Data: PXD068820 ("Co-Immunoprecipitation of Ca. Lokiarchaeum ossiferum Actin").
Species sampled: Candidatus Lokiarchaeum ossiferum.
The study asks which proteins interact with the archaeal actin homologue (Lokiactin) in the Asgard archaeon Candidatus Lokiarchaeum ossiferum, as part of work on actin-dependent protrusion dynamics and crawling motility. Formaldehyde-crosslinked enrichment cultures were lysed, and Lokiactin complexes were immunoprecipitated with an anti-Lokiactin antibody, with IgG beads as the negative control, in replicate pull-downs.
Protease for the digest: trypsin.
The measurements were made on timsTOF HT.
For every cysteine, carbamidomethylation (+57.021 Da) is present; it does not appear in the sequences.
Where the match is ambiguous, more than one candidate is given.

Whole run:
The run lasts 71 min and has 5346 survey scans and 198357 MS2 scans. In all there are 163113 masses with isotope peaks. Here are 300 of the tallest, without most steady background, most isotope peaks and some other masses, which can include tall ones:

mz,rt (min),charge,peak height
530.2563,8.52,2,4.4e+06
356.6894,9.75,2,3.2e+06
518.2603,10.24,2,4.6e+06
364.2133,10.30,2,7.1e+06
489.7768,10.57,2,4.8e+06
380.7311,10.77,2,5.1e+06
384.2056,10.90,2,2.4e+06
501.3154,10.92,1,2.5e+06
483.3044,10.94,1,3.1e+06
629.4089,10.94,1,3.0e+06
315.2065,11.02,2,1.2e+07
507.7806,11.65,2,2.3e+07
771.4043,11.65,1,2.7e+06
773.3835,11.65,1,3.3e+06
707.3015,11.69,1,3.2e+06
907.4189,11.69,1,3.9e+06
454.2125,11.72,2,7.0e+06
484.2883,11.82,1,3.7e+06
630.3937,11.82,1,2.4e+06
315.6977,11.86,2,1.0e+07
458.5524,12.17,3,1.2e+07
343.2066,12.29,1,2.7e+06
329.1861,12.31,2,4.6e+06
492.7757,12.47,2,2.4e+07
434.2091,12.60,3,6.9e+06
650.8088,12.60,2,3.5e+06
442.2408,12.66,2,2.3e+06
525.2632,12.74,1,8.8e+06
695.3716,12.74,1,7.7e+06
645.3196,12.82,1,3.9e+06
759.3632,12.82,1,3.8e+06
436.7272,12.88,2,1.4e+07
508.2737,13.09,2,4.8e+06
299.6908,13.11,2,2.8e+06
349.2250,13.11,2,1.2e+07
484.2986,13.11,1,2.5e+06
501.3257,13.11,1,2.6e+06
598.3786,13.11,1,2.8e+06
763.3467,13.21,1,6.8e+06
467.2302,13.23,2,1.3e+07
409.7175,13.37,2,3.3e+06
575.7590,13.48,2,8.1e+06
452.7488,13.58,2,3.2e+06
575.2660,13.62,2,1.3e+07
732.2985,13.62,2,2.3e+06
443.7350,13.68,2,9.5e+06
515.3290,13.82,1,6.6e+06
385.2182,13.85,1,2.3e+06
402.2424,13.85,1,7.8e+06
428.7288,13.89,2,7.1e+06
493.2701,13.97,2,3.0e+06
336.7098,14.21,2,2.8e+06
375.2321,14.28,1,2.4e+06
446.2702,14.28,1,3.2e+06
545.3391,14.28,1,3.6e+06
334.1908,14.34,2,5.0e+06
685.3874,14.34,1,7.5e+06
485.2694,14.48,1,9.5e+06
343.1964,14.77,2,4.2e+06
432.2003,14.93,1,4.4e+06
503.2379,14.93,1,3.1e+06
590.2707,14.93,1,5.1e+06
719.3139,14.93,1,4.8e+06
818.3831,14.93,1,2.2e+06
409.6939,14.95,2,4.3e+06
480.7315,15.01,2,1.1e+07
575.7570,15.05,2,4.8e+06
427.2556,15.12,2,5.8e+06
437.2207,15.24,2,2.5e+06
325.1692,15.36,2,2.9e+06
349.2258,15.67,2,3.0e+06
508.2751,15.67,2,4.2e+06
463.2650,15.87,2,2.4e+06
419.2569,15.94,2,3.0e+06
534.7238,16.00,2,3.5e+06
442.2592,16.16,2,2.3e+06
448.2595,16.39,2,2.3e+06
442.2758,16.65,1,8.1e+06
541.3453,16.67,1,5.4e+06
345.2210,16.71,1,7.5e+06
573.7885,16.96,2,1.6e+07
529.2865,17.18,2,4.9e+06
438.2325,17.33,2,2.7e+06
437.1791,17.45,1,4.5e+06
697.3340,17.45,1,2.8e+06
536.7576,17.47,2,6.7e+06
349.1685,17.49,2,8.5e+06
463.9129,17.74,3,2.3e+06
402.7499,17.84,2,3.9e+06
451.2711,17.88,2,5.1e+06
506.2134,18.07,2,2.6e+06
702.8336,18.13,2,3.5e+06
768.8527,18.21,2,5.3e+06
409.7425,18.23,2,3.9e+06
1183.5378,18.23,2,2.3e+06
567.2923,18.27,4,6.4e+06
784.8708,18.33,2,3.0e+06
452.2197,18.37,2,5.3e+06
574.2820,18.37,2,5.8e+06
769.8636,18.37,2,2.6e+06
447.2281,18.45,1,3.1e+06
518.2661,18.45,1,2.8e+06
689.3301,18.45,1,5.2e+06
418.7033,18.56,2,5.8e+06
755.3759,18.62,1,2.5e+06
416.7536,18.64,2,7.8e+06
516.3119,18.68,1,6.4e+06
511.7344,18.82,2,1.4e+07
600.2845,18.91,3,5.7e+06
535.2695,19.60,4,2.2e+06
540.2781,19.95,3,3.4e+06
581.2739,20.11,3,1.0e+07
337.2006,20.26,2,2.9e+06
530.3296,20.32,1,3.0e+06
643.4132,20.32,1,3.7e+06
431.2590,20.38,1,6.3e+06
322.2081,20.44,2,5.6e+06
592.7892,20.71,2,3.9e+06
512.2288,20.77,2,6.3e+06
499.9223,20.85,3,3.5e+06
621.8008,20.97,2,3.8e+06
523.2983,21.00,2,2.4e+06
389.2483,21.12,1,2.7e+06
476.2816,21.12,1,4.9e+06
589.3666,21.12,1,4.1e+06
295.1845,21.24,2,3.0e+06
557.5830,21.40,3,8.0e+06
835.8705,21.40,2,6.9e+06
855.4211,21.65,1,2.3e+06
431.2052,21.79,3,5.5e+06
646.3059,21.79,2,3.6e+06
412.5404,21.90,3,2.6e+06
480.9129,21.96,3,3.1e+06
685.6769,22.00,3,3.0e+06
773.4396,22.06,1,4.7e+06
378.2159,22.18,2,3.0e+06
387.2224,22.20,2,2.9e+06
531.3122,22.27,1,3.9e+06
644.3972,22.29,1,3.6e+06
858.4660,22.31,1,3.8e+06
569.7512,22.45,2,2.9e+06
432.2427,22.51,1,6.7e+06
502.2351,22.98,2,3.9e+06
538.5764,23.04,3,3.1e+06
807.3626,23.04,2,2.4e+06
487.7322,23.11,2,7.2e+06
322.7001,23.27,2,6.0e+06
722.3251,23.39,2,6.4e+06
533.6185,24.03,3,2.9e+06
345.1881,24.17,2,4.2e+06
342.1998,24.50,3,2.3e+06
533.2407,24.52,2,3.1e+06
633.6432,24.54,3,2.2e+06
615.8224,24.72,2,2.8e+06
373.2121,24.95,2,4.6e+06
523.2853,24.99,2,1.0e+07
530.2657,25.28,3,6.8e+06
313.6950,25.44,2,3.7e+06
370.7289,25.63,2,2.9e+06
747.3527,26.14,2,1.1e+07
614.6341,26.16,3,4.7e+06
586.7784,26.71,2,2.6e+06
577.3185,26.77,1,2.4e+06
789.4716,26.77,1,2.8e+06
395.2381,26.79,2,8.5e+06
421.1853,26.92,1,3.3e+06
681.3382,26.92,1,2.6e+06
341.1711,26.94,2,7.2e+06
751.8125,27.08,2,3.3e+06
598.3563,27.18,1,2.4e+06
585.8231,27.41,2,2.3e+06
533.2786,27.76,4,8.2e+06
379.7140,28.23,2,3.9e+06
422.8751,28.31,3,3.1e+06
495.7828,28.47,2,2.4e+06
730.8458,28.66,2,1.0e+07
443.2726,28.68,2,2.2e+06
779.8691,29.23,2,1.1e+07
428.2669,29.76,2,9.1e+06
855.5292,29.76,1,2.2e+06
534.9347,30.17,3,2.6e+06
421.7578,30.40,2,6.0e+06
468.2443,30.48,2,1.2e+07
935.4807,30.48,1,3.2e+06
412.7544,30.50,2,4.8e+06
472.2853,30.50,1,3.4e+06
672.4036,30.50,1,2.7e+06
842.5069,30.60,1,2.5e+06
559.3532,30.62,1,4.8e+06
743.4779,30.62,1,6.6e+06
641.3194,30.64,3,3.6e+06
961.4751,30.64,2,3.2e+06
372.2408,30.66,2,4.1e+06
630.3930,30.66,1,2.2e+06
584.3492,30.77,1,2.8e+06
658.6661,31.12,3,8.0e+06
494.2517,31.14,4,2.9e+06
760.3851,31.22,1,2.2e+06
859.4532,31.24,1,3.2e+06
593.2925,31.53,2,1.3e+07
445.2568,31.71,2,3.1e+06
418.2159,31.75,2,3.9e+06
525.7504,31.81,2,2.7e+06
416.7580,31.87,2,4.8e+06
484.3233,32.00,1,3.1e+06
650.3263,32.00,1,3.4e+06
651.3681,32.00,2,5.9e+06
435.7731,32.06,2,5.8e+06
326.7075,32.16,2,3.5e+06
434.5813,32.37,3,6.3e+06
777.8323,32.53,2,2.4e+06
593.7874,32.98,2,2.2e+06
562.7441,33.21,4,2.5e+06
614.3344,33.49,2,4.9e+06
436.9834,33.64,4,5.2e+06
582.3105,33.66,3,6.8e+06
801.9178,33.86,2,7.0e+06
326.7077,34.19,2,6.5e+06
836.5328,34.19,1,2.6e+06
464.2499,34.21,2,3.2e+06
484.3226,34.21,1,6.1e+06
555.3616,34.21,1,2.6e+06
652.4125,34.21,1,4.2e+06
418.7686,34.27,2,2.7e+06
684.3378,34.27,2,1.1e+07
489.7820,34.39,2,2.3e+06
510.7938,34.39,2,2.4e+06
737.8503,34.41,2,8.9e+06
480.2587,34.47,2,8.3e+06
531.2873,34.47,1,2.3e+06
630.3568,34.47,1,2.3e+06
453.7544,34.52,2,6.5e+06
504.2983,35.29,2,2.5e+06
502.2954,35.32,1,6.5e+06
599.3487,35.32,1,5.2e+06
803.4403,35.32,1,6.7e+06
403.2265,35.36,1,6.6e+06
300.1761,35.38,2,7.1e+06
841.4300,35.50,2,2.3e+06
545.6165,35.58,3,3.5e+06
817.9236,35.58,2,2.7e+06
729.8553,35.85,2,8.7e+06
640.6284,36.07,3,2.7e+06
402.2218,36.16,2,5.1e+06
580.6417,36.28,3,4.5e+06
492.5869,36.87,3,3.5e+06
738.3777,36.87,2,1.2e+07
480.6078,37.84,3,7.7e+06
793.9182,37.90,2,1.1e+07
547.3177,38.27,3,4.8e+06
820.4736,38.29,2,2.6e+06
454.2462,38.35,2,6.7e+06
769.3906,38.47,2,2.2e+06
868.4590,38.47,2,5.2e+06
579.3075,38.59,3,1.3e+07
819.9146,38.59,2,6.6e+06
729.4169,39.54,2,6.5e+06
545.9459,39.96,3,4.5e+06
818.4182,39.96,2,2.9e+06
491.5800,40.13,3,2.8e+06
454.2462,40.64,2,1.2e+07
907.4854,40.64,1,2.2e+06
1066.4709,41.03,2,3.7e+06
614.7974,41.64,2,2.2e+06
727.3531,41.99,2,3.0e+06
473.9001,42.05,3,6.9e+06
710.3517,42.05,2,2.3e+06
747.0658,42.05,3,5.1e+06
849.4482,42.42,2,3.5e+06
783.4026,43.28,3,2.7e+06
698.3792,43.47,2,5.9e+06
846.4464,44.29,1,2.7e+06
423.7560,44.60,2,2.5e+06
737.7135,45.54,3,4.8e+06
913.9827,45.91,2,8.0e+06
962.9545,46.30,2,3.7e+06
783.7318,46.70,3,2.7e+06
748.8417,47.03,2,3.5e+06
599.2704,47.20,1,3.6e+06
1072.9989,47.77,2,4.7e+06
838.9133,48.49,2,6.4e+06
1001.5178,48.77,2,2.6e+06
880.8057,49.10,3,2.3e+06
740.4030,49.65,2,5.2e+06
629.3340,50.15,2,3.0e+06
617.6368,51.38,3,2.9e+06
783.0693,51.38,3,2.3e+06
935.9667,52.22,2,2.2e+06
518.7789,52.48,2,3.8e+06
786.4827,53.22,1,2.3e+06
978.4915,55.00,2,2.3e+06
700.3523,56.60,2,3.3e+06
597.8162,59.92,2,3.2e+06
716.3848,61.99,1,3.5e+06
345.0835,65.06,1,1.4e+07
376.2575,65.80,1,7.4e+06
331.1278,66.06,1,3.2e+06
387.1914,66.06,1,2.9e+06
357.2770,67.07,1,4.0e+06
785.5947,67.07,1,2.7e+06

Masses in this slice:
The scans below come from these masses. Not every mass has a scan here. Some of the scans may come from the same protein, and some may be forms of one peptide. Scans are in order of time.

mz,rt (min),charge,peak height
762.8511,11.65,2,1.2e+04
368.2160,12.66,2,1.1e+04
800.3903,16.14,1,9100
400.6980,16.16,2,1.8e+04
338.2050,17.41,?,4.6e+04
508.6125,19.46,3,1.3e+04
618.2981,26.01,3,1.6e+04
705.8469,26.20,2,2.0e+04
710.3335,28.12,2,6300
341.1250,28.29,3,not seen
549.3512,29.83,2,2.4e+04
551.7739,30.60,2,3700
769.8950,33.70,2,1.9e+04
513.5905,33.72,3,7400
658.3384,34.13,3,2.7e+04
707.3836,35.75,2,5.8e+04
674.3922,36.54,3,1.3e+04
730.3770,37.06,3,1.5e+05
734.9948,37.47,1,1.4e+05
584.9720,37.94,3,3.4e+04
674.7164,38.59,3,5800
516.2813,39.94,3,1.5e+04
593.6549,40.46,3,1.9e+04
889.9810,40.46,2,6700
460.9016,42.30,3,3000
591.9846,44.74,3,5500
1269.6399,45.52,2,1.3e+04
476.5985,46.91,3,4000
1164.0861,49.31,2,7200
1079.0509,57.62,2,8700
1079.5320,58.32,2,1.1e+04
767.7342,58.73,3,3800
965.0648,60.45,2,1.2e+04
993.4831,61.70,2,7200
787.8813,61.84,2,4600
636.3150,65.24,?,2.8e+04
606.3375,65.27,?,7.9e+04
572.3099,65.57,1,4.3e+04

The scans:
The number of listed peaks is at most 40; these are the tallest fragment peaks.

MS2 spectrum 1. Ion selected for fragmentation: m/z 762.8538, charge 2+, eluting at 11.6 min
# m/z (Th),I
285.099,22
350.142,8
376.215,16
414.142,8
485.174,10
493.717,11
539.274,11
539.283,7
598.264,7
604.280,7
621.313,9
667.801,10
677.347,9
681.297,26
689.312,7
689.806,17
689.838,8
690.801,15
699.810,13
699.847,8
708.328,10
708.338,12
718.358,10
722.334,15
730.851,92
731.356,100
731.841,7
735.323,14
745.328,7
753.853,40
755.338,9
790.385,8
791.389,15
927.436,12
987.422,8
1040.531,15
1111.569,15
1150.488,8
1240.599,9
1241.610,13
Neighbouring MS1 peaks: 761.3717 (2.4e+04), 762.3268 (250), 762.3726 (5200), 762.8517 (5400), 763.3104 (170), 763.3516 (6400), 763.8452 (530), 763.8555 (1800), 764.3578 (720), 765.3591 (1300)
Candidate peptides:
1) M(ox)HEALHNHYTQK (prob. 90%)
2) MH(ox)EALHNHYTQK (prob. 10%)
The doubt is over which residue is modified.
Peak identities under the best match:
- parent-CH4SO++ isotope, 731.356
- parent-CH4SO++, 730.851
- parent-H2O++, 753.853
- b11-NH3++, 681.297
- b2, 285.099
- b11++, 689.806
- y3, 376.215
- y9, 1111.569
- y8, 1040.531
- b6, 735.323
- y10 isotope, 1241.610
- y7, 927.436
- b8++, 493.717
- b4, 485.174
- y10, 1240.599
- y6, 790.385
- b3, 414.142
- b3-CH4SO, 350.142
- y4, 539.283
- b5, 598.264

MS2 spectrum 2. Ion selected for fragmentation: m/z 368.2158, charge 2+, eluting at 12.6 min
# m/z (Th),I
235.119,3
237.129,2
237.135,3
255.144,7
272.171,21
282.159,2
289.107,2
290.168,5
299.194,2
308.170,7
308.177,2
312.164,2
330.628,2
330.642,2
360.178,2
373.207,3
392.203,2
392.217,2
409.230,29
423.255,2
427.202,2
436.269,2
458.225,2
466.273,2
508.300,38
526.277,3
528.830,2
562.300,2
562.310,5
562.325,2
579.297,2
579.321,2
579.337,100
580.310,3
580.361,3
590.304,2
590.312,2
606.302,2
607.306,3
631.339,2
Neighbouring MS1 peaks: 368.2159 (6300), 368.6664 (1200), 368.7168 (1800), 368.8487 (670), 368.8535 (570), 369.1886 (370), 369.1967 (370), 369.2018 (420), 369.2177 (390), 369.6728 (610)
Candidate peptides: none found

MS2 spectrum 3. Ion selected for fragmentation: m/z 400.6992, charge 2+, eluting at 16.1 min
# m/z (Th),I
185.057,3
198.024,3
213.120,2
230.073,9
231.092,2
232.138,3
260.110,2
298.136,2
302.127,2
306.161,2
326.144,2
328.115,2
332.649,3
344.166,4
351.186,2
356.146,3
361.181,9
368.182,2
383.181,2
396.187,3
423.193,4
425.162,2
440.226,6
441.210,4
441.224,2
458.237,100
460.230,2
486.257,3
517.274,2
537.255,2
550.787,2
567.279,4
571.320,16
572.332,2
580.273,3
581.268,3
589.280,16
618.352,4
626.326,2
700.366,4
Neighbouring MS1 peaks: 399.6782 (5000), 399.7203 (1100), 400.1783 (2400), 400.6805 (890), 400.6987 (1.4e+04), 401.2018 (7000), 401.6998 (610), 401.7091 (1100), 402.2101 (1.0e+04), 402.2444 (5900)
Candidate peptides:
1) DNIPEGR (prob. 95%)
From: Complement C3 (C3, Q2UVX4, Bos taurus), a common contaminant
Peak identities:
- y4, 458.237
- y5, 571.320
- y3, 361.181
- b2, 230.073
- y4-H2O, 440.226
- b4-NH3, 423.193
- y4-NH3, 441.210
- y2, 232.138

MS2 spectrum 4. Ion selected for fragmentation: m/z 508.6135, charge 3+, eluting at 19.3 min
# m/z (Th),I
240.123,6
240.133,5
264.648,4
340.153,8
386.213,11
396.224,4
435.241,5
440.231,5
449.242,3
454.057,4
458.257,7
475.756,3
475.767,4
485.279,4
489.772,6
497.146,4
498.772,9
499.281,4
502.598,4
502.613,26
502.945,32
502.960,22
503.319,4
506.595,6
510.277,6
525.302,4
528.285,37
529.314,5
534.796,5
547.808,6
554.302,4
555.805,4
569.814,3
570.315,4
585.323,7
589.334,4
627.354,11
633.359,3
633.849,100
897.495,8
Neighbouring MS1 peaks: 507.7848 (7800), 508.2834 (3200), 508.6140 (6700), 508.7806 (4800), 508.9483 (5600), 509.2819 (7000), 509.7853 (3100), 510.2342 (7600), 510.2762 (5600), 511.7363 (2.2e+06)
Candidate peptides: none found

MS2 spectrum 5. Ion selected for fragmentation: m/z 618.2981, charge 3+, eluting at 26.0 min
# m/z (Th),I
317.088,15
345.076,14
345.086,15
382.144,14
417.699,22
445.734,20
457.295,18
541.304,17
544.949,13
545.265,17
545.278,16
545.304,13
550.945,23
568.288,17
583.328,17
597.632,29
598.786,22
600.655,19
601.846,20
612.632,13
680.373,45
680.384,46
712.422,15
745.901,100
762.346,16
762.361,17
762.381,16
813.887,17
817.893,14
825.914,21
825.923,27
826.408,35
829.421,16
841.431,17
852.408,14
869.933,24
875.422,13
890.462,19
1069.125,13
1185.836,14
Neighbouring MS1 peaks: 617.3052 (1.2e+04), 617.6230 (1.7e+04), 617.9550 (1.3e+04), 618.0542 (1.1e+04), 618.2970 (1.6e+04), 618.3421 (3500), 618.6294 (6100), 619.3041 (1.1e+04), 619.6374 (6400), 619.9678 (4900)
Candidate peptides:
1) DSCMGTLVVKN(deam)GGKEEK (prob. 55%)
From: Complement C3 (C3, Q2UVX4, Bos taurus), a common contaminant, if the peptide is right
Peak identities:
- y14++, 745.901
- y13++, 680.373
- y15+++, 550.945
- y15++, 825.914
- y8++, 445.734
- y8, 890.462
- y7, 762.361
- b3-H2O, 345.086
- parent-NH3+++, 612.632

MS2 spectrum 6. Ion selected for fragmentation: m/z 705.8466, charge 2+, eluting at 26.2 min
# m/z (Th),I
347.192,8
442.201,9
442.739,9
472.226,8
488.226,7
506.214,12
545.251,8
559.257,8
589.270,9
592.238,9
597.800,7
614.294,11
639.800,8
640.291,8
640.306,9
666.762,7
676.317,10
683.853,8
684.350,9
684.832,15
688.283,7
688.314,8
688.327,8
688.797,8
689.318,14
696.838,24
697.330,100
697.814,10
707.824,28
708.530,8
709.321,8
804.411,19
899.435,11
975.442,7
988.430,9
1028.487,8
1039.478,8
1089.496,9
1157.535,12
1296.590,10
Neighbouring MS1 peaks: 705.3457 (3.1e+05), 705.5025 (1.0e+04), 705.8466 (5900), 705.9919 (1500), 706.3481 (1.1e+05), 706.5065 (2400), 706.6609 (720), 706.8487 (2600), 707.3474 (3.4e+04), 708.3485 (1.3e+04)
Candidate peptides:
1) PREEQFNSTFR (prob. 99%)
Peak identities:
- parent-NH3++, 697.330
- parent-H2O++, 696.838
- y9, 1157.535
- y7, 899.435
- y10-NH3, 1296.590
- b7-H2O++, 442.201
- b9, 1089.496
- b5, 640.306
- b9++, 545.251
- y8, 1028.487

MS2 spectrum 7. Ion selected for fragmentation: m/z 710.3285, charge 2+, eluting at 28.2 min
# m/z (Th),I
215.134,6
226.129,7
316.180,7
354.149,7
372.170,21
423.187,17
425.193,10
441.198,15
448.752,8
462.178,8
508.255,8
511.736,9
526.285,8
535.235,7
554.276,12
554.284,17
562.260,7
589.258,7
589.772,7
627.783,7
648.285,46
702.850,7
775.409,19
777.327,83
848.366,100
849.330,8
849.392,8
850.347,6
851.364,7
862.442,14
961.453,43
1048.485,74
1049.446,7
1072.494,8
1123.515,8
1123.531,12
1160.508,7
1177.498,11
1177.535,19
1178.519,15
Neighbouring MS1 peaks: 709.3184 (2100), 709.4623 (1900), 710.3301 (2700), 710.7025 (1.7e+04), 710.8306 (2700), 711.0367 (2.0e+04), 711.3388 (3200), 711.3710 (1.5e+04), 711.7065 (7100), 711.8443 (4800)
Candidate peptides:
1) ELESLAENEEEK (prob. 99%)
From: Chaperone protein HtpG (NEF87_004719, A0ABY6I159)
Peak identities:
- y7, 848.366
- y6, 777.327
- y9, 1048.485
- y5, 648.285
- y8, 961.453
- b3, 372.170
- y10, 1177.535
- b5-H2O, 554.284
- b4-H2O, 441.198
- y10++, 589.258
- y10-NH3, 1160.508

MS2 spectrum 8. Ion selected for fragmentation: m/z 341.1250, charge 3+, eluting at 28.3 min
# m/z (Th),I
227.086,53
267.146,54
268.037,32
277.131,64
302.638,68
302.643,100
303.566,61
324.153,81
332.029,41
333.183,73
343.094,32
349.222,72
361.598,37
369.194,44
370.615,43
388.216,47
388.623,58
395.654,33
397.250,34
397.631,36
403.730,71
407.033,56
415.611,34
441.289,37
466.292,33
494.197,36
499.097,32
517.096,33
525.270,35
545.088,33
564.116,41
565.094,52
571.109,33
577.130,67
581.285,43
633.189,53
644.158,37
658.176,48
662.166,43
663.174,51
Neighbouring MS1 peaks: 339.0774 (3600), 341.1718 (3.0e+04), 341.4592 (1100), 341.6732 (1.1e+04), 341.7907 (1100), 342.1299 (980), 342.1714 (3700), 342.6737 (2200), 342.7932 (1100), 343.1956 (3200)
Candidate peptides: unassigned

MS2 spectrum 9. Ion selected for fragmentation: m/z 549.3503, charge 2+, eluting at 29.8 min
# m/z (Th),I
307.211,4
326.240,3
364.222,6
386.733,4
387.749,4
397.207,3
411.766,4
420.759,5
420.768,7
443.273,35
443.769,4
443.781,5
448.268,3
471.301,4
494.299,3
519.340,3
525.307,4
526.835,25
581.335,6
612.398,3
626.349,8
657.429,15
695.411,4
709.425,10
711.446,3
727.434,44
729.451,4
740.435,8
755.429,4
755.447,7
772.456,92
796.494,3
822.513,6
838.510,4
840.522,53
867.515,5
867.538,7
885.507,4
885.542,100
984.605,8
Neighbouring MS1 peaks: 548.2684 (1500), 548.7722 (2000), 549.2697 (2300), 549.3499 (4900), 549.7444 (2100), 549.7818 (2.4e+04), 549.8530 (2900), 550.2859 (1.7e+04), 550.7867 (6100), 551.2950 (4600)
Candidate peptides: not identified

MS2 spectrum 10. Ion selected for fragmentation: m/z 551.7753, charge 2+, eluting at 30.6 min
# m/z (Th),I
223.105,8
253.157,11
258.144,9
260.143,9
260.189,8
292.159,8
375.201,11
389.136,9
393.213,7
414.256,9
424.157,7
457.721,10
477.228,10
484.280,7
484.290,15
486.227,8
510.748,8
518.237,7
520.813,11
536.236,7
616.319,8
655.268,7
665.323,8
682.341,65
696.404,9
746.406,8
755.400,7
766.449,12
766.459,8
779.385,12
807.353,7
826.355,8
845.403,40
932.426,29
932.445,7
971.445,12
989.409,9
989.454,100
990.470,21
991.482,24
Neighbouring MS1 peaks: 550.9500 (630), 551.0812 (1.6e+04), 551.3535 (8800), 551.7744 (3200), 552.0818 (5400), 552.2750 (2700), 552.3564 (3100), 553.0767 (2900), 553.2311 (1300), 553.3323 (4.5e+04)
Candidate peptides:
1) LGSYGSDYIK (prob. 90%)
From: Peptidase M6-like domain-containing protein (NEF87_001149, A0ABY6HQV8)
Peak identities:
- y9, 989.454
- y6, 682.341
- y7, 845.403
- y9-H2O, 971.445
- y8-H2O++, 457.721
- b3, 258.144
- y9-H2O++, 486.227
- y6-NH3, 665.323
- y8, 932.445

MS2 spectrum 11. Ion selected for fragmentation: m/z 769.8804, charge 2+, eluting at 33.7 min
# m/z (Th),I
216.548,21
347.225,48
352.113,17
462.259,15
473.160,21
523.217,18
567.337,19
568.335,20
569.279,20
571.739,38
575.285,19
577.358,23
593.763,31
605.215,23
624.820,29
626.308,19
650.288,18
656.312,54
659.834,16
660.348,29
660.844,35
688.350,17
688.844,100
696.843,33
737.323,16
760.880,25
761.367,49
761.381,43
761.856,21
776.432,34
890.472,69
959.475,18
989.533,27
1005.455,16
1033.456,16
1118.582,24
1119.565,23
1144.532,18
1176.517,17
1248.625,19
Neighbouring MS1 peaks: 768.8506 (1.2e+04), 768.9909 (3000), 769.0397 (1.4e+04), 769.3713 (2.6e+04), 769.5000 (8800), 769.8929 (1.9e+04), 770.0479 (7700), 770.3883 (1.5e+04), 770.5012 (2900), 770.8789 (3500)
Candidate peptides:
1) YGAEEVNKWDLSK (prob. 99%)
From: Acetate--CoA ligase (NEF87_005086, A0ABY6HZQ2)
Peak identities:
- y7, 890.472
- parent-NH3++, 761.367
- y3, 347.225
- parent-H2O++ isotope, 761.381
- y6, 776.432
- y8, 989.533
- parent-H2O++, 760.880
- y9, 1118.582
- y12++, 688.350
- y11++, 659.834
- y4, 462.259

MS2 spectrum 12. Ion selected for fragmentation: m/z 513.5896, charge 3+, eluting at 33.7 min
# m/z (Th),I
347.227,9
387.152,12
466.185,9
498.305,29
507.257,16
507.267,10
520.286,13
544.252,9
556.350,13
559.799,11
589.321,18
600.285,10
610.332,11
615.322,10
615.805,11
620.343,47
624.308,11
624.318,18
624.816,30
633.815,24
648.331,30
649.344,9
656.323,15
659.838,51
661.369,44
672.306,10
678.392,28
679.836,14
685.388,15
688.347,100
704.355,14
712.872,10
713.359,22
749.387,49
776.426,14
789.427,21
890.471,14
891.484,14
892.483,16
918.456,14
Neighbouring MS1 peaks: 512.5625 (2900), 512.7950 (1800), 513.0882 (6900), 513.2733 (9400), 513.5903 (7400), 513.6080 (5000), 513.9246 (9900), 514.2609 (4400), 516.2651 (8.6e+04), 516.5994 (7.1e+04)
The same neutral mass as scan 11, in a different charge state and at about the same time. Shared peaks include that scan's y3, y6, y7, y11++ and y12++.
Candidate peptides:
1) YGAEEVNKWDLSK (prob. 99%)
From: Acetate--CoA ligase (NEF87_005086, A0ABY6HZQ2)
Peak identities:
- y12++, 688.347
- y11++, 659.838
- y5, 648.331
- y10++, 624.318
- y12-NH3++, 679.836
- y7, 890.471
- y6, 776.426
- internal GAEE, 387.152
- y9++, 559.799
- y10-NH3++, 615.805
- y10-H2O++, 615.322
- y3, 347.227
- internal NKWD, 544.252
Likely also present: LLRDYQELM(ox)NVK (3+), giving b4 498.305, y4 507.257, y5 620.343, b5 661.369, y6 749.387, b6 789.427

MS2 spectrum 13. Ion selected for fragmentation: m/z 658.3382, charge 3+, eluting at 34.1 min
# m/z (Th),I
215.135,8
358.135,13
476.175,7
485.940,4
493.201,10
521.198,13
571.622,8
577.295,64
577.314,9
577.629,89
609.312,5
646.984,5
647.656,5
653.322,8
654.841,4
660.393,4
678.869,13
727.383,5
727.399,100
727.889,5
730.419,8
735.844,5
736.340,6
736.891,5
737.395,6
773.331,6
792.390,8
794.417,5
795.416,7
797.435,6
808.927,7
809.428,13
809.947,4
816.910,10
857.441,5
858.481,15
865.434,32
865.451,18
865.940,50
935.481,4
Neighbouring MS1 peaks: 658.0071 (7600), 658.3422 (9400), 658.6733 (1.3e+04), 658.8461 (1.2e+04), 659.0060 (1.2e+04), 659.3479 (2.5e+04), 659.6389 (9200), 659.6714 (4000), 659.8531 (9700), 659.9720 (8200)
Candidate peptides:
1) ELPCGKTQ(deam)TVQAHYVLK (prob. 35%)
2) ELPCGKTQTVQAHYVLK isolated at M+1 (prob. 15%)
Deamidation and a 13C precursor both add about 1 Da.
From: Alpha-2-macroglobulin (A2M, Q7SIH1, Bos taurus), a common contaminant, if the peptide is right
Peak identities under the best match:
- y15++, 865.940
- y7, 858.481
- a2, 215.135
- y6, 730.419
- y13++, 737.395
- y15-NH3++, 857.441

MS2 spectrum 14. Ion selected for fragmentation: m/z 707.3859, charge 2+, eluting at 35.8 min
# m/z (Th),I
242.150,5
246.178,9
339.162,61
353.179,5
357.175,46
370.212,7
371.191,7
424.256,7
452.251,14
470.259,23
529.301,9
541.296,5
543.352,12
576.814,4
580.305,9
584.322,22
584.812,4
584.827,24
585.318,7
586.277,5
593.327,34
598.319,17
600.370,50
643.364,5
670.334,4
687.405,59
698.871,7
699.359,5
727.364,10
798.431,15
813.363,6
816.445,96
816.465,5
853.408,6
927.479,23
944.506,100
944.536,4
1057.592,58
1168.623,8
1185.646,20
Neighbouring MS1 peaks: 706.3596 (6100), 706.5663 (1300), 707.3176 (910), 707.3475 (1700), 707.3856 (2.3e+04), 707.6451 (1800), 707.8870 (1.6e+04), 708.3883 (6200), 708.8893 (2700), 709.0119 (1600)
Candidate peptides:
1) EVQLQESGPSLVK (prob. 99%)
Peak identities:
- y9, 944.506
- y8, 816.445
- b3-H2O, 339.162
- y7, 687.405
- y10, 1057.592
- y6, 600.370
- b3, 357.175
- y11++, 593.327
- y11-H2O++ isotope, 584.827
- y9-NH3, 927.479
- b4, 470.259
- y11-H2O++, 584.322
- y11, 1185.646
- b5, 598.319
- y8-H2O, 798.431
- b4-H2O, 452.251
- y5, 543.352
- b6, 727.364
- y2, 246.178
- b5-H2O, 580.305
- y10++, 529.301
- y11-NH3, 1168.623
- parent-NH3++, 698.871
- internal LQE, 371.191
- b8-H2O, 853.408
- internal QL, 242.150
- y11-NH3++, 584.812

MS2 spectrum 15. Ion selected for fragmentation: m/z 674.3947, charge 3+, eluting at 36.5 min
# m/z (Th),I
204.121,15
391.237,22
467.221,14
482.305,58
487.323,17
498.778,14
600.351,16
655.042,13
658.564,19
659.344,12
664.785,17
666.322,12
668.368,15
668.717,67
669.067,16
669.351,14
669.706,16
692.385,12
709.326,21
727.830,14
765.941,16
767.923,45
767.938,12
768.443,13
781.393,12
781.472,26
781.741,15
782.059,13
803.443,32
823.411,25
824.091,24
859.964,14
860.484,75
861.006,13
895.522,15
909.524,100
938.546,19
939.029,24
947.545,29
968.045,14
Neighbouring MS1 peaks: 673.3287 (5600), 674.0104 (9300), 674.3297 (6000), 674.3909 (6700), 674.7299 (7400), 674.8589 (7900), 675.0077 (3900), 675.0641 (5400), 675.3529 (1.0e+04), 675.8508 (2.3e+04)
Candidate peptides:
1) RQVLLNGVQPSRADALVGK (prob. 60%)
From: Complement C3 (C3, Q2UVX4, Bos taurus), a common contaminant, if the peptide is right
Peak identities:
- b17++, 909.524
- y17-NH3++, 860.484
- parent-NH3+++, 668.717
- b14++, 767.923
- b15++, 803.443
- b7, 781.472
- b7++, 391.237
- y5, 487.323
- y10-NH3++, 498.778

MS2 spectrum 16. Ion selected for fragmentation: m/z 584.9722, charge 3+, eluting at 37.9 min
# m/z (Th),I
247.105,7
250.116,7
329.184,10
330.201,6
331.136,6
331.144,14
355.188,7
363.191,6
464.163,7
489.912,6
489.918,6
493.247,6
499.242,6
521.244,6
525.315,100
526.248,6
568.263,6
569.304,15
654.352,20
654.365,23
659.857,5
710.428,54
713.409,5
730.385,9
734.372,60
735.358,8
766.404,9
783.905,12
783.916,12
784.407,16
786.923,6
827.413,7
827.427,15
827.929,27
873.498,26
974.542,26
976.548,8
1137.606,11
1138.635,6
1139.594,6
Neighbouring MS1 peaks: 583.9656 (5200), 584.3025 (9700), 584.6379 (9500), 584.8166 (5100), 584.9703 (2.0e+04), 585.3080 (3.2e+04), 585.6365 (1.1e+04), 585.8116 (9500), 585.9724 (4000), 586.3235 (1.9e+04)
Candidate peptides:
1) VSVCGLYTYGKPVPGR (prob. 99%)
From: Alpha-2-macroglobulin (A2M, Q7SIH1, Bos taurus), a common contaminant
Peak identities:
- y5, 525.315
- y13++, 734.372
- y7, 710.428
- y15++ isotope, 827.929
- y8, 873.498
- y9, 974.542
- y12++, 654.365
- y14++ isotope, 784.407
- y10++, 569.304
- y15++, 827.427
- internal CGL, 331.144
- y14++, 783.905
- y10, 1137.606
- y13+++, 489.918

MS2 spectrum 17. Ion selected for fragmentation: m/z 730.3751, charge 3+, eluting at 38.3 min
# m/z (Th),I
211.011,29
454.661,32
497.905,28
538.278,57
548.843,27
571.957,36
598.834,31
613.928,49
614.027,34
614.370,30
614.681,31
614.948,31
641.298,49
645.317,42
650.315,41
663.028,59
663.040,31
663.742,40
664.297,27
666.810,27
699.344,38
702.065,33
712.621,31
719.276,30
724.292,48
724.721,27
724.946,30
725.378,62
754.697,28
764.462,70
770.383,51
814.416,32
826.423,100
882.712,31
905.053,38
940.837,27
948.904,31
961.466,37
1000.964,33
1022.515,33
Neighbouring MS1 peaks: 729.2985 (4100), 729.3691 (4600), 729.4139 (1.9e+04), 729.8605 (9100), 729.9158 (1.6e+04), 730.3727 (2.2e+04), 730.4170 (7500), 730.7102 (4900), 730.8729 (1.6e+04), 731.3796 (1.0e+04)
Candidate peptides: no confident match

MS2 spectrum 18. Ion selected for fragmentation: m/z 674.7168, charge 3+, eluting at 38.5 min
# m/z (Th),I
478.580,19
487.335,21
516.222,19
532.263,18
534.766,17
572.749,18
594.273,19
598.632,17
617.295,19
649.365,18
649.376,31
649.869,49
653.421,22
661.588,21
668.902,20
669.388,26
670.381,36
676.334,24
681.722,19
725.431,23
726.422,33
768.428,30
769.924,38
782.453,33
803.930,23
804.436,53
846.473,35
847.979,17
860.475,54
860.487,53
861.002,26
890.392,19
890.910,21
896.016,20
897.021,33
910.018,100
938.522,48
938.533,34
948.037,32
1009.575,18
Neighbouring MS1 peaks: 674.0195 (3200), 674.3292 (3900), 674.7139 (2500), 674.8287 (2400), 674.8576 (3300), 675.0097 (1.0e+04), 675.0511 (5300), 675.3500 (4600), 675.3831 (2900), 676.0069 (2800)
Candidate peptides:
1) RQVLLN(deam)GVQPSRADALVGK (prob. 70%)
2) RQ(deam)VLLNGVQPSRADALVGK (prob. 5%)
The doubt is over which residue is modified.
From: Complement C3 (C3, Q2UVX4, Bos taurus), a common contaminant, if the peptide is right
Peak identities under the best match:
- b17++, 910.018
- b16++, 860.475
- y17-H2O++, 860.487
- b18++, 938.522
- b7, 782.453
- b14++, 768.428
- b15++, 803.930
- b6, 725.431
- b9, 1009.575
- y13++, 649.365

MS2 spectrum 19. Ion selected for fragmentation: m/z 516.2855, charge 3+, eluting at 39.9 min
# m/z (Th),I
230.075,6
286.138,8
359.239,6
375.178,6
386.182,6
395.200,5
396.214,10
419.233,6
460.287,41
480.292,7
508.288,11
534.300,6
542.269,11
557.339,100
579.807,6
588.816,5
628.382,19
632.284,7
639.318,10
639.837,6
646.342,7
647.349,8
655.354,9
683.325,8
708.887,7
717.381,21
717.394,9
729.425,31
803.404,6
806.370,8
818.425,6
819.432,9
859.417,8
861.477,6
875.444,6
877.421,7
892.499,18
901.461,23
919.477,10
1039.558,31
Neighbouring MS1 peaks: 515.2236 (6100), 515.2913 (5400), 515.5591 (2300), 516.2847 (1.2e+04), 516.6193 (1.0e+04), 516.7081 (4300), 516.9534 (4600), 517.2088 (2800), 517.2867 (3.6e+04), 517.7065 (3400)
Candidate peptides:
1) LGVTHFYTAPTAIR (prob. 99%)
From: Acetate--CoA ligase (NEF87_005086, A0ABY6HZQ2)
Peak identities:
- y5, 557.339
- y4, 460.287
- y9, 1039.558
- y7, 729.425
- b8-H2O, 901.461
- y13++, 717.381
- y6, 628.382
- y8, 892.499
- b5, 508.288
- b8, 919.477
- b6, 655.354
- a5, 480.292
- y10-H2O++, 579.807
- internal THF, 386.182
- b7, 818.425
- y3, 359.239
- y10++, 588.816

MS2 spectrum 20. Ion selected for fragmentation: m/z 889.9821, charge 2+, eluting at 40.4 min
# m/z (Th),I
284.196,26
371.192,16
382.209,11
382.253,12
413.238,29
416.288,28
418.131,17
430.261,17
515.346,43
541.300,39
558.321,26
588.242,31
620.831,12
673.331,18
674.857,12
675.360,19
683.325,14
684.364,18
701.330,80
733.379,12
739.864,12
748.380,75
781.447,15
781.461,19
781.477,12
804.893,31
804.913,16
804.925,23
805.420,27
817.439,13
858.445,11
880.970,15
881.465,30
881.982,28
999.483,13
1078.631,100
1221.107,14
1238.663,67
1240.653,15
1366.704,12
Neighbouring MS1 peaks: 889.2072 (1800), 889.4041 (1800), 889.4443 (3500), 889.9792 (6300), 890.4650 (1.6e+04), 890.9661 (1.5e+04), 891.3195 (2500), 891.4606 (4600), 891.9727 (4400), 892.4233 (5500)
Candidate peptides:
1) GIIEQCPSIEHVAVVK (prob. 99%)
From: Acetate--CoA ligase (NEF87_005086, A0ABY6HZQ2)
Peak identities:
- y10, 1078.631
- b6, 701.330
- y13++, 748.380
- y11, 1238.663
- y5, 515.346
- b5, 541.300
- parent-NH3++, 881.465
- b4, 413.238
- y4, 416.288
- y14++ isotope, 805.420
- b3, 284.196
- y14++, 804.925
- y12-NH3++, 675.360
- y7, 781.461
- b12-H2O++, 673.331
- internal IEQ, 371.192
- parent-H2O++, 880.970
- b6-H2O, 683.325
- y12-H2O++, 674.857
- y13-NH3++, 739.864
- y12, 1366.704

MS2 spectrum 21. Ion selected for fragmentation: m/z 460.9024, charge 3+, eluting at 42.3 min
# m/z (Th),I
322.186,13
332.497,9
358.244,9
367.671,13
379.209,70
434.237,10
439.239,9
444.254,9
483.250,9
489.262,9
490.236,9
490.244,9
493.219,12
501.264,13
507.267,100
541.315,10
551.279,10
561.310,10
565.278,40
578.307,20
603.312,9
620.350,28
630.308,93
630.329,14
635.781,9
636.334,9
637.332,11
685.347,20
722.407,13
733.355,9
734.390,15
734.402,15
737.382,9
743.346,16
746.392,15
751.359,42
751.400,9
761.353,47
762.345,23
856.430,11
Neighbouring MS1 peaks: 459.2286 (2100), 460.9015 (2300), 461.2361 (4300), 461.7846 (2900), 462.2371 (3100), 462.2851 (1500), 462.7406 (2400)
Candidate peptides:
1) DSGKLEMLQGFR (prob. 99%)
From: Glutamate dehydrogenase (NEF87_004430, A0ABY6HX83)
Peak identities:
- y4, 507.267
- b6, 630.308
- y3, 379.209
- b7, 761.353
- y5, 620.350
- b7-H2O, 743.346
- b5, 501.264
- y2, 322.186
- b8-H2O, 856.430
- y9++, 561.310
- a7, 733.355
- y4-NH3, 490.244
- b5-H2O, 483.250
- y6, 751.400

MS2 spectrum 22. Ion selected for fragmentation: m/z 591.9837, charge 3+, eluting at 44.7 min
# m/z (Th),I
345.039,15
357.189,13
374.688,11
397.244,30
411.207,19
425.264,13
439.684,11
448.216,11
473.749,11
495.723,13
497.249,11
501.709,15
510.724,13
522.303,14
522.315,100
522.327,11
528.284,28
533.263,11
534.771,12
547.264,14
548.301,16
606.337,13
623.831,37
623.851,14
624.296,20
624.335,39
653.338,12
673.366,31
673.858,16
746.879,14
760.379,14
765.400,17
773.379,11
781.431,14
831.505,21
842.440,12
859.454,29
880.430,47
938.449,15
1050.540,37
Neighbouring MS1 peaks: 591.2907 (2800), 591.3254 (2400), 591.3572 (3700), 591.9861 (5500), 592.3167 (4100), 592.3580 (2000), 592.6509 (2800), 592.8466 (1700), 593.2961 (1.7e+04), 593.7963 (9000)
Candidate peptides:
1) MPTVVPVGIDQDPHLR (prob. 99%)
From: Tryptophan--tRNA ligase (NEF87_003012, A0ABY6HT80)
Peak identities:
- y4, 522.315
- y7, 880.430
- y11++ isotope, 624.335
- y11++, 623.831
- y9, 1050.540
- y12++, 673.366
- internal PTVV, 397.244
- b5, 528.284
- b4-H2O, 411.207
- y6, 765.400
- y15+++, 548.301
- b8, 781.431
- y3, 425.264
- y6-NH3++, 374.688

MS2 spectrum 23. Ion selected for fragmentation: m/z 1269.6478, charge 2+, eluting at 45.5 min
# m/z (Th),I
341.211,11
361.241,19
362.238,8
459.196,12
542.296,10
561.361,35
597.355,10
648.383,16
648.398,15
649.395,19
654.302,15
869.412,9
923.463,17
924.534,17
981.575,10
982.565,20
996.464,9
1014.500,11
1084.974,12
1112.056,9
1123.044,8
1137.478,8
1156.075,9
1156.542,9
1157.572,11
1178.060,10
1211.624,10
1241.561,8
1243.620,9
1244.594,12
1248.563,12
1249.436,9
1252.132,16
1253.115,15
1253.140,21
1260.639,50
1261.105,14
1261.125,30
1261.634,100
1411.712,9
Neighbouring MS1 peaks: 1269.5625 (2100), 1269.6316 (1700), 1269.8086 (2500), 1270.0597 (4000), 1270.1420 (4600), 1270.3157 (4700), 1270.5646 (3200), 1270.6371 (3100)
Candidate peptides:
1) QVLSNENTQLNSNN(deam)GYLSTVTIK (prob. 65%)
2) QVLSNENTQLN(deam)SNNGYLSTVTIK (prob. 10%)
3) QVLSNENTQLNSN(deam)NGYLSTVTIK (prob. 10%)
The doubt is over which residue is modified.
From: Complement C3 (C3, Q2UVX4, Bos taurus), a common contaminant
Peak identities under the best match:
- parent-H2O++, 1260.639
- y5, 561.361
- parent-NH3++, 1261.125
- y3, 361.241
- y8, 924.534
- b6-NH3, 654.302
- y6, 648.398
- b9, 1014.500
- b5, 542.296
- y9, 981.575
- b9-H2O, 996.464
- b8-NH3, 869.412
- y13, 1411.712
- y21++, 1156.075

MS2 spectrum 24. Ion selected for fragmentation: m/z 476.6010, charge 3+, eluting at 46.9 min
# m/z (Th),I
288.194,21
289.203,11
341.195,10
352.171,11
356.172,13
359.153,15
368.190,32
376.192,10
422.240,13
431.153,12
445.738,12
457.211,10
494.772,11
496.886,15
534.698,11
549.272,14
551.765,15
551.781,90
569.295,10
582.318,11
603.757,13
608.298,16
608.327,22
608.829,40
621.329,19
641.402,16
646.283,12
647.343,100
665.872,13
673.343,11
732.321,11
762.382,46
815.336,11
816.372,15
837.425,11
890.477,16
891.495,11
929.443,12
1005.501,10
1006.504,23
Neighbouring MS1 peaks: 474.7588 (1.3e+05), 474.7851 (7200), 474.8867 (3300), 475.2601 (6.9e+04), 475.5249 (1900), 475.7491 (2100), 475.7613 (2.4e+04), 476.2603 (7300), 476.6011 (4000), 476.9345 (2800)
Candidate peptides:
1) VILPDKDPFDIR (prob. 99%)
From: FUZ/MON1/HPS1 first Longin domain-containing protein (NEF87_003028, A0ABY6HTR3)
Peak identities:
- y5, 647.343
- y9++, 551.781
- y6, 762.382
- y9+++, 368.190
- y10++, 608.327
- y7, 890.477
- y7++, 445.738
- y8, 1005.501

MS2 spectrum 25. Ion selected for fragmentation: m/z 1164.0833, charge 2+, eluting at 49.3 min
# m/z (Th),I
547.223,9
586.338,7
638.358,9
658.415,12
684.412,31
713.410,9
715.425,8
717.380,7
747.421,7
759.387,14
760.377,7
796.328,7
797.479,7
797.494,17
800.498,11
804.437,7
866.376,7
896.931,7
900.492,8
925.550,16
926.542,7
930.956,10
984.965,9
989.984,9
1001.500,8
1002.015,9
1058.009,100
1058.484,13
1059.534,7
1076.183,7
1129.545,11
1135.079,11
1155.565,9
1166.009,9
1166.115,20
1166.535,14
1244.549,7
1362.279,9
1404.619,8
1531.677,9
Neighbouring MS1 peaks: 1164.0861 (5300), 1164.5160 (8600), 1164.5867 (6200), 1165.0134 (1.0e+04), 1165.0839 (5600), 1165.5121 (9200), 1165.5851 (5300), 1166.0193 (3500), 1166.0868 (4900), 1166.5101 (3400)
Candidate peptides:
1) VIPQFVIQGGCPNGTGTGGPGWK (prob. 60%)
From: peptidylprolyl isomerase (NEF87_002066, A0ABY6HTA6), if the peptide is right
Peak identities:
- y21++, 1058.009
- b6, 684.412
- b7, 797.494
- b8, 925.550
- y8, 759.387
- parent-NH3++, 1155.565

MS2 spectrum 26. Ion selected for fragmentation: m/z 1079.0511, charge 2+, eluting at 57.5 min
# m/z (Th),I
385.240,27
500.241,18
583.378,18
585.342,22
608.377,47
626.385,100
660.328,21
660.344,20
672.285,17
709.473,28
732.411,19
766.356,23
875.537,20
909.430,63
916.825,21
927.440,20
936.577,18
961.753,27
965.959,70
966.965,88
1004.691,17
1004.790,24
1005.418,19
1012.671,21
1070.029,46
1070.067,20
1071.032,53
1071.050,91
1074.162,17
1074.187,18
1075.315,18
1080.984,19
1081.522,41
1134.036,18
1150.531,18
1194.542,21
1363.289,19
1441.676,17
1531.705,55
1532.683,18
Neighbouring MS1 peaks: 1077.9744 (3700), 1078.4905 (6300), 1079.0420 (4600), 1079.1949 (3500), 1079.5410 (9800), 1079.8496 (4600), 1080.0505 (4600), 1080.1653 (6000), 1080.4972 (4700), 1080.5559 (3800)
Candidate peptides:
1) ILLQGTPVAQMTEDAIDGER (prob. 60%)
From: Complement C3 (C3, Q2UVX4, Bos taurus), a common contaminant, if the peptide is right
Peak identities:
- b6, 626.385
- y18++, 965.959
- y17++, 909.430
- y14, 1531.705
- b6-H2O, 608.377
- parent-H2O++, 1070.029
- y14++, 766.356
- y6, 660.328
- b9-H2O, 875.537

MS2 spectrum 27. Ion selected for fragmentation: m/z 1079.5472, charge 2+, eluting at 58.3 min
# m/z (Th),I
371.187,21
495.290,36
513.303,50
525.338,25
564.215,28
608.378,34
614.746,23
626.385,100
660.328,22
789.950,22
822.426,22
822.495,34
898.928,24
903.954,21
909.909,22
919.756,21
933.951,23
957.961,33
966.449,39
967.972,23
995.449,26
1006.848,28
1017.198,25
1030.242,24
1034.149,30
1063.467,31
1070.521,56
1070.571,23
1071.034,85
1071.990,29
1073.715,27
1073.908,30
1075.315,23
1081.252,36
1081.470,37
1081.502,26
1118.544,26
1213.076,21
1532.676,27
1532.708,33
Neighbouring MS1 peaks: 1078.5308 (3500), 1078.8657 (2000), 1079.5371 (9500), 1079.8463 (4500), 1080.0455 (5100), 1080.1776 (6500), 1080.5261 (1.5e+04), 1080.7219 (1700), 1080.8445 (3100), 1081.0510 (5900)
Candidate peptides:
1) ILLQGTPVAQ(deam)MTEDAIDGER (prob. 40%)
From: Complement C3 (C3, Q2UVX4, Bos taurus), a common contaminant, if the peptide is right
Peak identities:
- b6, 626.385
- parent-NH3++, 1071.034
- parent-H2O++, 1070.521
- y18++, 966.449
- b8, 822.495
- b6-H2O, 608.378
- y14, 1532.676
- b5, 525.338
- y6, 660.328
- y17++, 909.909

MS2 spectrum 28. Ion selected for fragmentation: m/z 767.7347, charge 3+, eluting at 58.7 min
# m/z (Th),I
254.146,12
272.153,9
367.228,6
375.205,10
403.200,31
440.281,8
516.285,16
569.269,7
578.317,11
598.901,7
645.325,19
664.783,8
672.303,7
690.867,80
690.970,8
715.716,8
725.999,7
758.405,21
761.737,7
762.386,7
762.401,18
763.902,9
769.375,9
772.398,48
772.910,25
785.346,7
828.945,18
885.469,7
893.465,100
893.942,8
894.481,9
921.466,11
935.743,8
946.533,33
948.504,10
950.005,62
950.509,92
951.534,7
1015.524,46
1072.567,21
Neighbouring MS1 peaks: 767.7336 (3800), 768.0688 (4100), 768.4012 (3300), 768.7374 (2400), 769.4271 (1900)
Candidate peptides:
1) GTLMIELYPEHAPGTVANFLK (prob. 90%)
From: peptidylprolyl isomerase (NEF87_002066, A0ABY6HTA6)
Peak identities:
- y16++, 893.465
- y17++ isotope, 950.509
- y13++, 690.867
- y17++, 950.005
- y14++, 772.398
- y18++, 1015.524
- y9, 946.533
- b4, 403.200
- b7, 758.405
- b6, 645.325
- y15++, 828.945
- b5, 516.285
- b3-H2O, 254.146
- b8, 921.466
- a4, 375.205
- parent-H2O+++, 761.737

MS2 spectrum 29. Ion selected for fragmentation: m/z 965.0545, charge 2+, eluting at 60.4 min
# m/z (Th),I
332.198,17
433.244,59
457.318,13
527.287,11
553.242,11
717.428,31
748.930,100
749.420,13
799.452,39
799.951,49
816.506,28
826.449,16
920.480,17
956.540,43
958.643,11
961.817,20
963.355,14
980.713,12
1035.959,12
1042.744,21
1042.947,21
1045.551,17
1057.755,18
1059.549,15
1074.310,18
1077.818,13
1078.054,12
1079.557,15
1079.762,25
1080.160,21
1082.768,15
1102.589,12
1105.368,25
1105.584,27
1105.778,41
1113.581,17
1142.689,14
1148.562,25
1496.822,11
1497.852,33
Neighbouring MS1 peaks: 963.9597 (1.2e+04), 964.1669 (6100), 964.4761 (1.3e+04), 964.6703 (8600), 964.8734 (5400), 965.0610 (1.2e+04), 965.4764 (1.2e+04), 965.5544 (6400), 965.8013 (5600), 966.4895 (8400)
Candidate peptides:
1) FLATPEQNVIVNFPVIK (prob. 90%)
From: Glutamate dehydrogenase (NEF87_004430, A0ABY6HX83)
Peak identities:
- y13++, 748.930
- b4, 433.244
- y14++ isotope, 799.951
- parent-NH3++, 956.540
- y14++, 799.452
- y6, 717.428
- y7, 816.506
- b10, 1113.581
- b3, 332.198
- y15-NH3++, 826.449
- y10, 1142.689
- y13, 1496.822

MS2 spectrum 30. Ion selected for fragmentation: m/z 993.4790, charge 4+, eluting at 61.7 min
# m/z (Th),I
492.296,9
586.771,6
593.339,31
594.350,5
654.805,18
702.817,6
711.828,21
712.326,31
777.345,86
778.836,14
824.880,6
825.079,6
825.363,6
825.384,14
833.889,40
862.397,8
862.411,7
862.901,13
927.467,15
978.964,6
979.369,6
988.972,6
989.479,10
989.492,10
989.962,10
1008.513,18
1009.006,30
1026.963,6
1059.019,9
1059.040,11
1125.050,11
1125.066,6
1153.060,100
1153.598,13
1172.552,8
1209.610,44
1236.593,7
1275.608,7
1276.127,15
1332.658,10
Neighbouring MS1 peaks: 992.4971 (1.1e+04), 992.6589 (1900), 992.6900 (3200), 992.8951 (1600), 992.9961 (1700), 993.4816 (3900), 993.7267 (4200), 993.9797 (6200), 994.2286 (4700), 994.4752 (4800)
Candidate peptides: unknown

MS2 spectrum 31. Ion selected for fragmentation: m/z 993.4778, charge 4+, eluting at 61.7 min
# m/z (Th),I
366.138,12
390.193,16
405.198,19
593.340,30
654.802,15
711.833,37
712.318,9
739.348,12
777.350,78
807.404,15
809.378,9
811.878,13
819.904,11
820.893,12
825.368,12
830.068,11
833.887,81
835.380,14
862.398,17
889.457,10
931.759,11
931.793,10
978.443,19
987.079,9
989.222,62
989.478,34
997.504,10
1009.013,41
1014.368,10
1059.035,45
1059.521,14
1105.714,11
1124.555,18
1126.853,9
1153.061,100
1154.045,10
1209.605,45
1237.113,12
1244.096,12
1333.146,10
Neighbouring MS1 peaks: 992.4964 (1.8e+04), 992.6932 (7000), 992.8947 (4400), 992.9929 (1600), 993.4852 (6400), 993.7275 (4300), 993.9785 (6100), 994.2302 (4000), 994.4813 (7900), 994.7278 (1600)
Candidate peptides: no reliable match

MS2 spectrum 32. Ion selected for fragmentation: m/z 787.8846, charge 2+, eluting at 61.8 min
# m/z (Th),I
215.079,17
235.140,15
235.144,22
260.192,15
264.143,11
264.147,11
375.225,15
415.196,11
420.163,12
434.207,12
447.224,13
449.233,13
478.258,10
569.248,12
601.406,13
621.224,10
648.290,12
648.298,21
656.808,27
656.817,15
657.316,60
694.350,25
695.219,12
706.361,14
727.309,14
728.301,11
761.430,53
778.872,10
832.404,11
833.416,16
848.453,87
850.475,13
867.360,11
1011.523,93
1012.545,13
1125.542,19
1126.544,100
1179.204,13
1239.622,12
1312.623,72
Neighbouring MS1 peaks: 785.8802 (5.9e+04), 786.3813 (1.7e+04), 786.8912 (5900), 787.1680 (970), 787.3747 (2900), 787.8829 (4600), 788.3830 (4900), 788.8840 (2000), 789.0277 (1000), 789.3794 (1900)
Candidate peptides:
1) YVWDYSCLLDLK (prob. 99%)
From: Acetate--CoA ligase (NEF87_005086, A0ABY6HZQ2)
Peak identities:
- y9, 1126.544
- y8, 1011.523
- y7, 848.453
- y10, 1312.623
- y6, 761.430
- a2, 235.144
- y10-NH3++, 648.298
- y3, 375.225
- y2, 260.192
- y10++, 656.817
- b5, 727.309
- y11++, 706.361
- parent-H2O++, 778.872

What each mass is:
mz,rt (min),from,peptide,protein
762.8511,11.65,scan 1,M(ox)HEALHNHYTQK (site uncertain),-
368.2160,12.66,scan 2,not assigned,-
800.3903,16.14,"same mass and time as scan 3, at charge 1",DNIPEGR,"C3 of Bos taurus, a contaminant"
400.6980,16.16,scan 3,DNIPEGR,"C3 of Bos taurus, a contaminant"
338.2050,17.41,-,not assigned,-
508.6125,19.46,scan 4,not assigned,-
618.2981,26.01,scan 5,DSCMGTLVVKN(deam)GGKEEK (uncertain),"C3 of Bos taurus, a contaminant, if the peptide is right"
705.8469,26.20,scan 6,PREEQFNSTFR,-
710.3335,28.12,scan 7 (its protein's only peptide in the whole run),ELESLAENEEEK,Chaperone protein HtpG (A0ABY6I159) (rests on one peptide)
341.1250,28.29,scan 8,not assigned,-
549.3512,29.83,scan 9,not assigned,-
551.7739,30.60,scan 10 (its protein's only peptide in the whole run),LGSYGSDYIK,Peptidase M6-like domain-containing protein (A0ABY6HQV8) (rests on one peptide)
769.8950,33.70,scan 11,YGAEEVNKWDLSK,Acetate--CoA ligase (A0ABY6HZQ2)
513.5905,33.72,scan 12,YGAEEVNKWDLSK,Acetate--CoA ligase (A0ABY6HZQ2)
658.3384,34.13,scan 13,ELPCGKTQ(deam)TVQAHYVLK (only a guess),"A2M of Bos taurus, a contaminant, if the peptide is right"
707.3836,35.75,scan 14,EVQLQESGPSLVK,-
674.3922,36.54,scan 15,RQVLLNGVQPSRADALVGK (uncertain),"C3 of Bos taurus, a contaminant, if the peptide is right"
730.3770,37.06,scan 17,not assigned,-
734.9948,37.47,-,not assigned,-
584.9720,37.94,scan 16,VSVCGLYTYGKPVPGR,"A2M of Bos taurus, a contaminant"
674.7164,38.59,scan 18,RQVLLN(deam)GVQPSRADALVGK (uncertain),"C3 of Bos taurus, a contaminant, if the peptide is right"
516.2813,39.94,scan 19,LGVTHFYTAPTAIR,Acetate--CoA ligase (A0ABY6HZQ2)
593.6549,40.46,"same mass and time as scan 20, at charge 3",GIIEQCPSIEHVAVVK,Acetate--CoA ligase (A0ABY6HZQ2)
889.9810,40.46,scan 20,GIIEQCPSIEHVAVVK,Acetate--CoA ligase (A0ABY6HZQ2)
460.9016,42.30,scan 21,DSGKLEMLQGFR,Glutamate dehydrogenase (A0ABY6HX83)
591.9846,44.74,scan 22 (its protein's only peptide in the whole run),MPTVVPVGIDQDPHLR,Tryptophan--tRNA ligase (A0ABY6HT80) (rests on one peptide)
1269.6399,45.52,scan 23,QVLSNENTQLNSNN(deam)GYLSTVTIK (site uncertain),"C3 of Bos taurus, a contaminant"
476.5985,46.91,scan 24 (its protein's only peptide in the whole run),VILPDKDPFDIR,FUZ/MON1/HPS1 first Longin domain-containing protein (A0ABY6HTR3) (rests on one peptide)
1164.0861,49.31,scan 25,VIPQFVIQGGCPNGTGTGGPGWK (uncertain),"peptidylprolyl isomerase (A0ABY6HTA6), if the peptide is right"
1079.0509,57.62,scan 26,ILLQGTPVAQMTEDAIDGER (uncertain),"C3 of Bos taurus, a contaminant, if the peptide is right"
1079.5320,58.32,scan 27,ILLQGTPVAQ(deam)MTEDAIDGER (only a guess),"C3 of Bos taurus, a contaminant, if the peptide is right"
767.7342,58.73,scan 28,GTLMIELYPEHAPGTVANFLK,peptidylprolyl isomerase (A0ABY6HTA6)
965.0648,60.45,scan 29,FLATPEQNVIVNFPVIK,Glutamate dehydrogenase (A0ABY6HX83)
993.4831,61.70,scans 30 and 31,not assigned,-
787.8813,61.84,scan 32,YVWDYSCLLDLK,Acetate--CoA ligase (A0ABY6HZQ2)
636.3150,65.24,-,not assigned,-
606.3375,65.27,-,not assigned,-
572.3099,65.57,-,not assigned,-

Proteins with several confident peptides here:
- Scans 3 and 23: 2 peptides of Complement C3 (C3, Q2UVX4, Bos taurus), a common contaminant. These scans cover residues 67-89 and 427-433 of its 1661 residues. Scans 5, 15, 18, 26 and 27 may belong here too.
- Scans 11, 12, 19, 20 and 32: 4 peptides of Acetate--CoA ligase (NEF87_005086, A0ABY6HZQ2). These scans cover residues 209-224, 293-304, 362-375 and 380-392 of its 672 residues.
- Scans 21 and 29: 2 peptides of Glutamate dehydrogenase (NEF87_004430, A0ABY6HX83). These scans cover residues 28-56 of its 413 residues.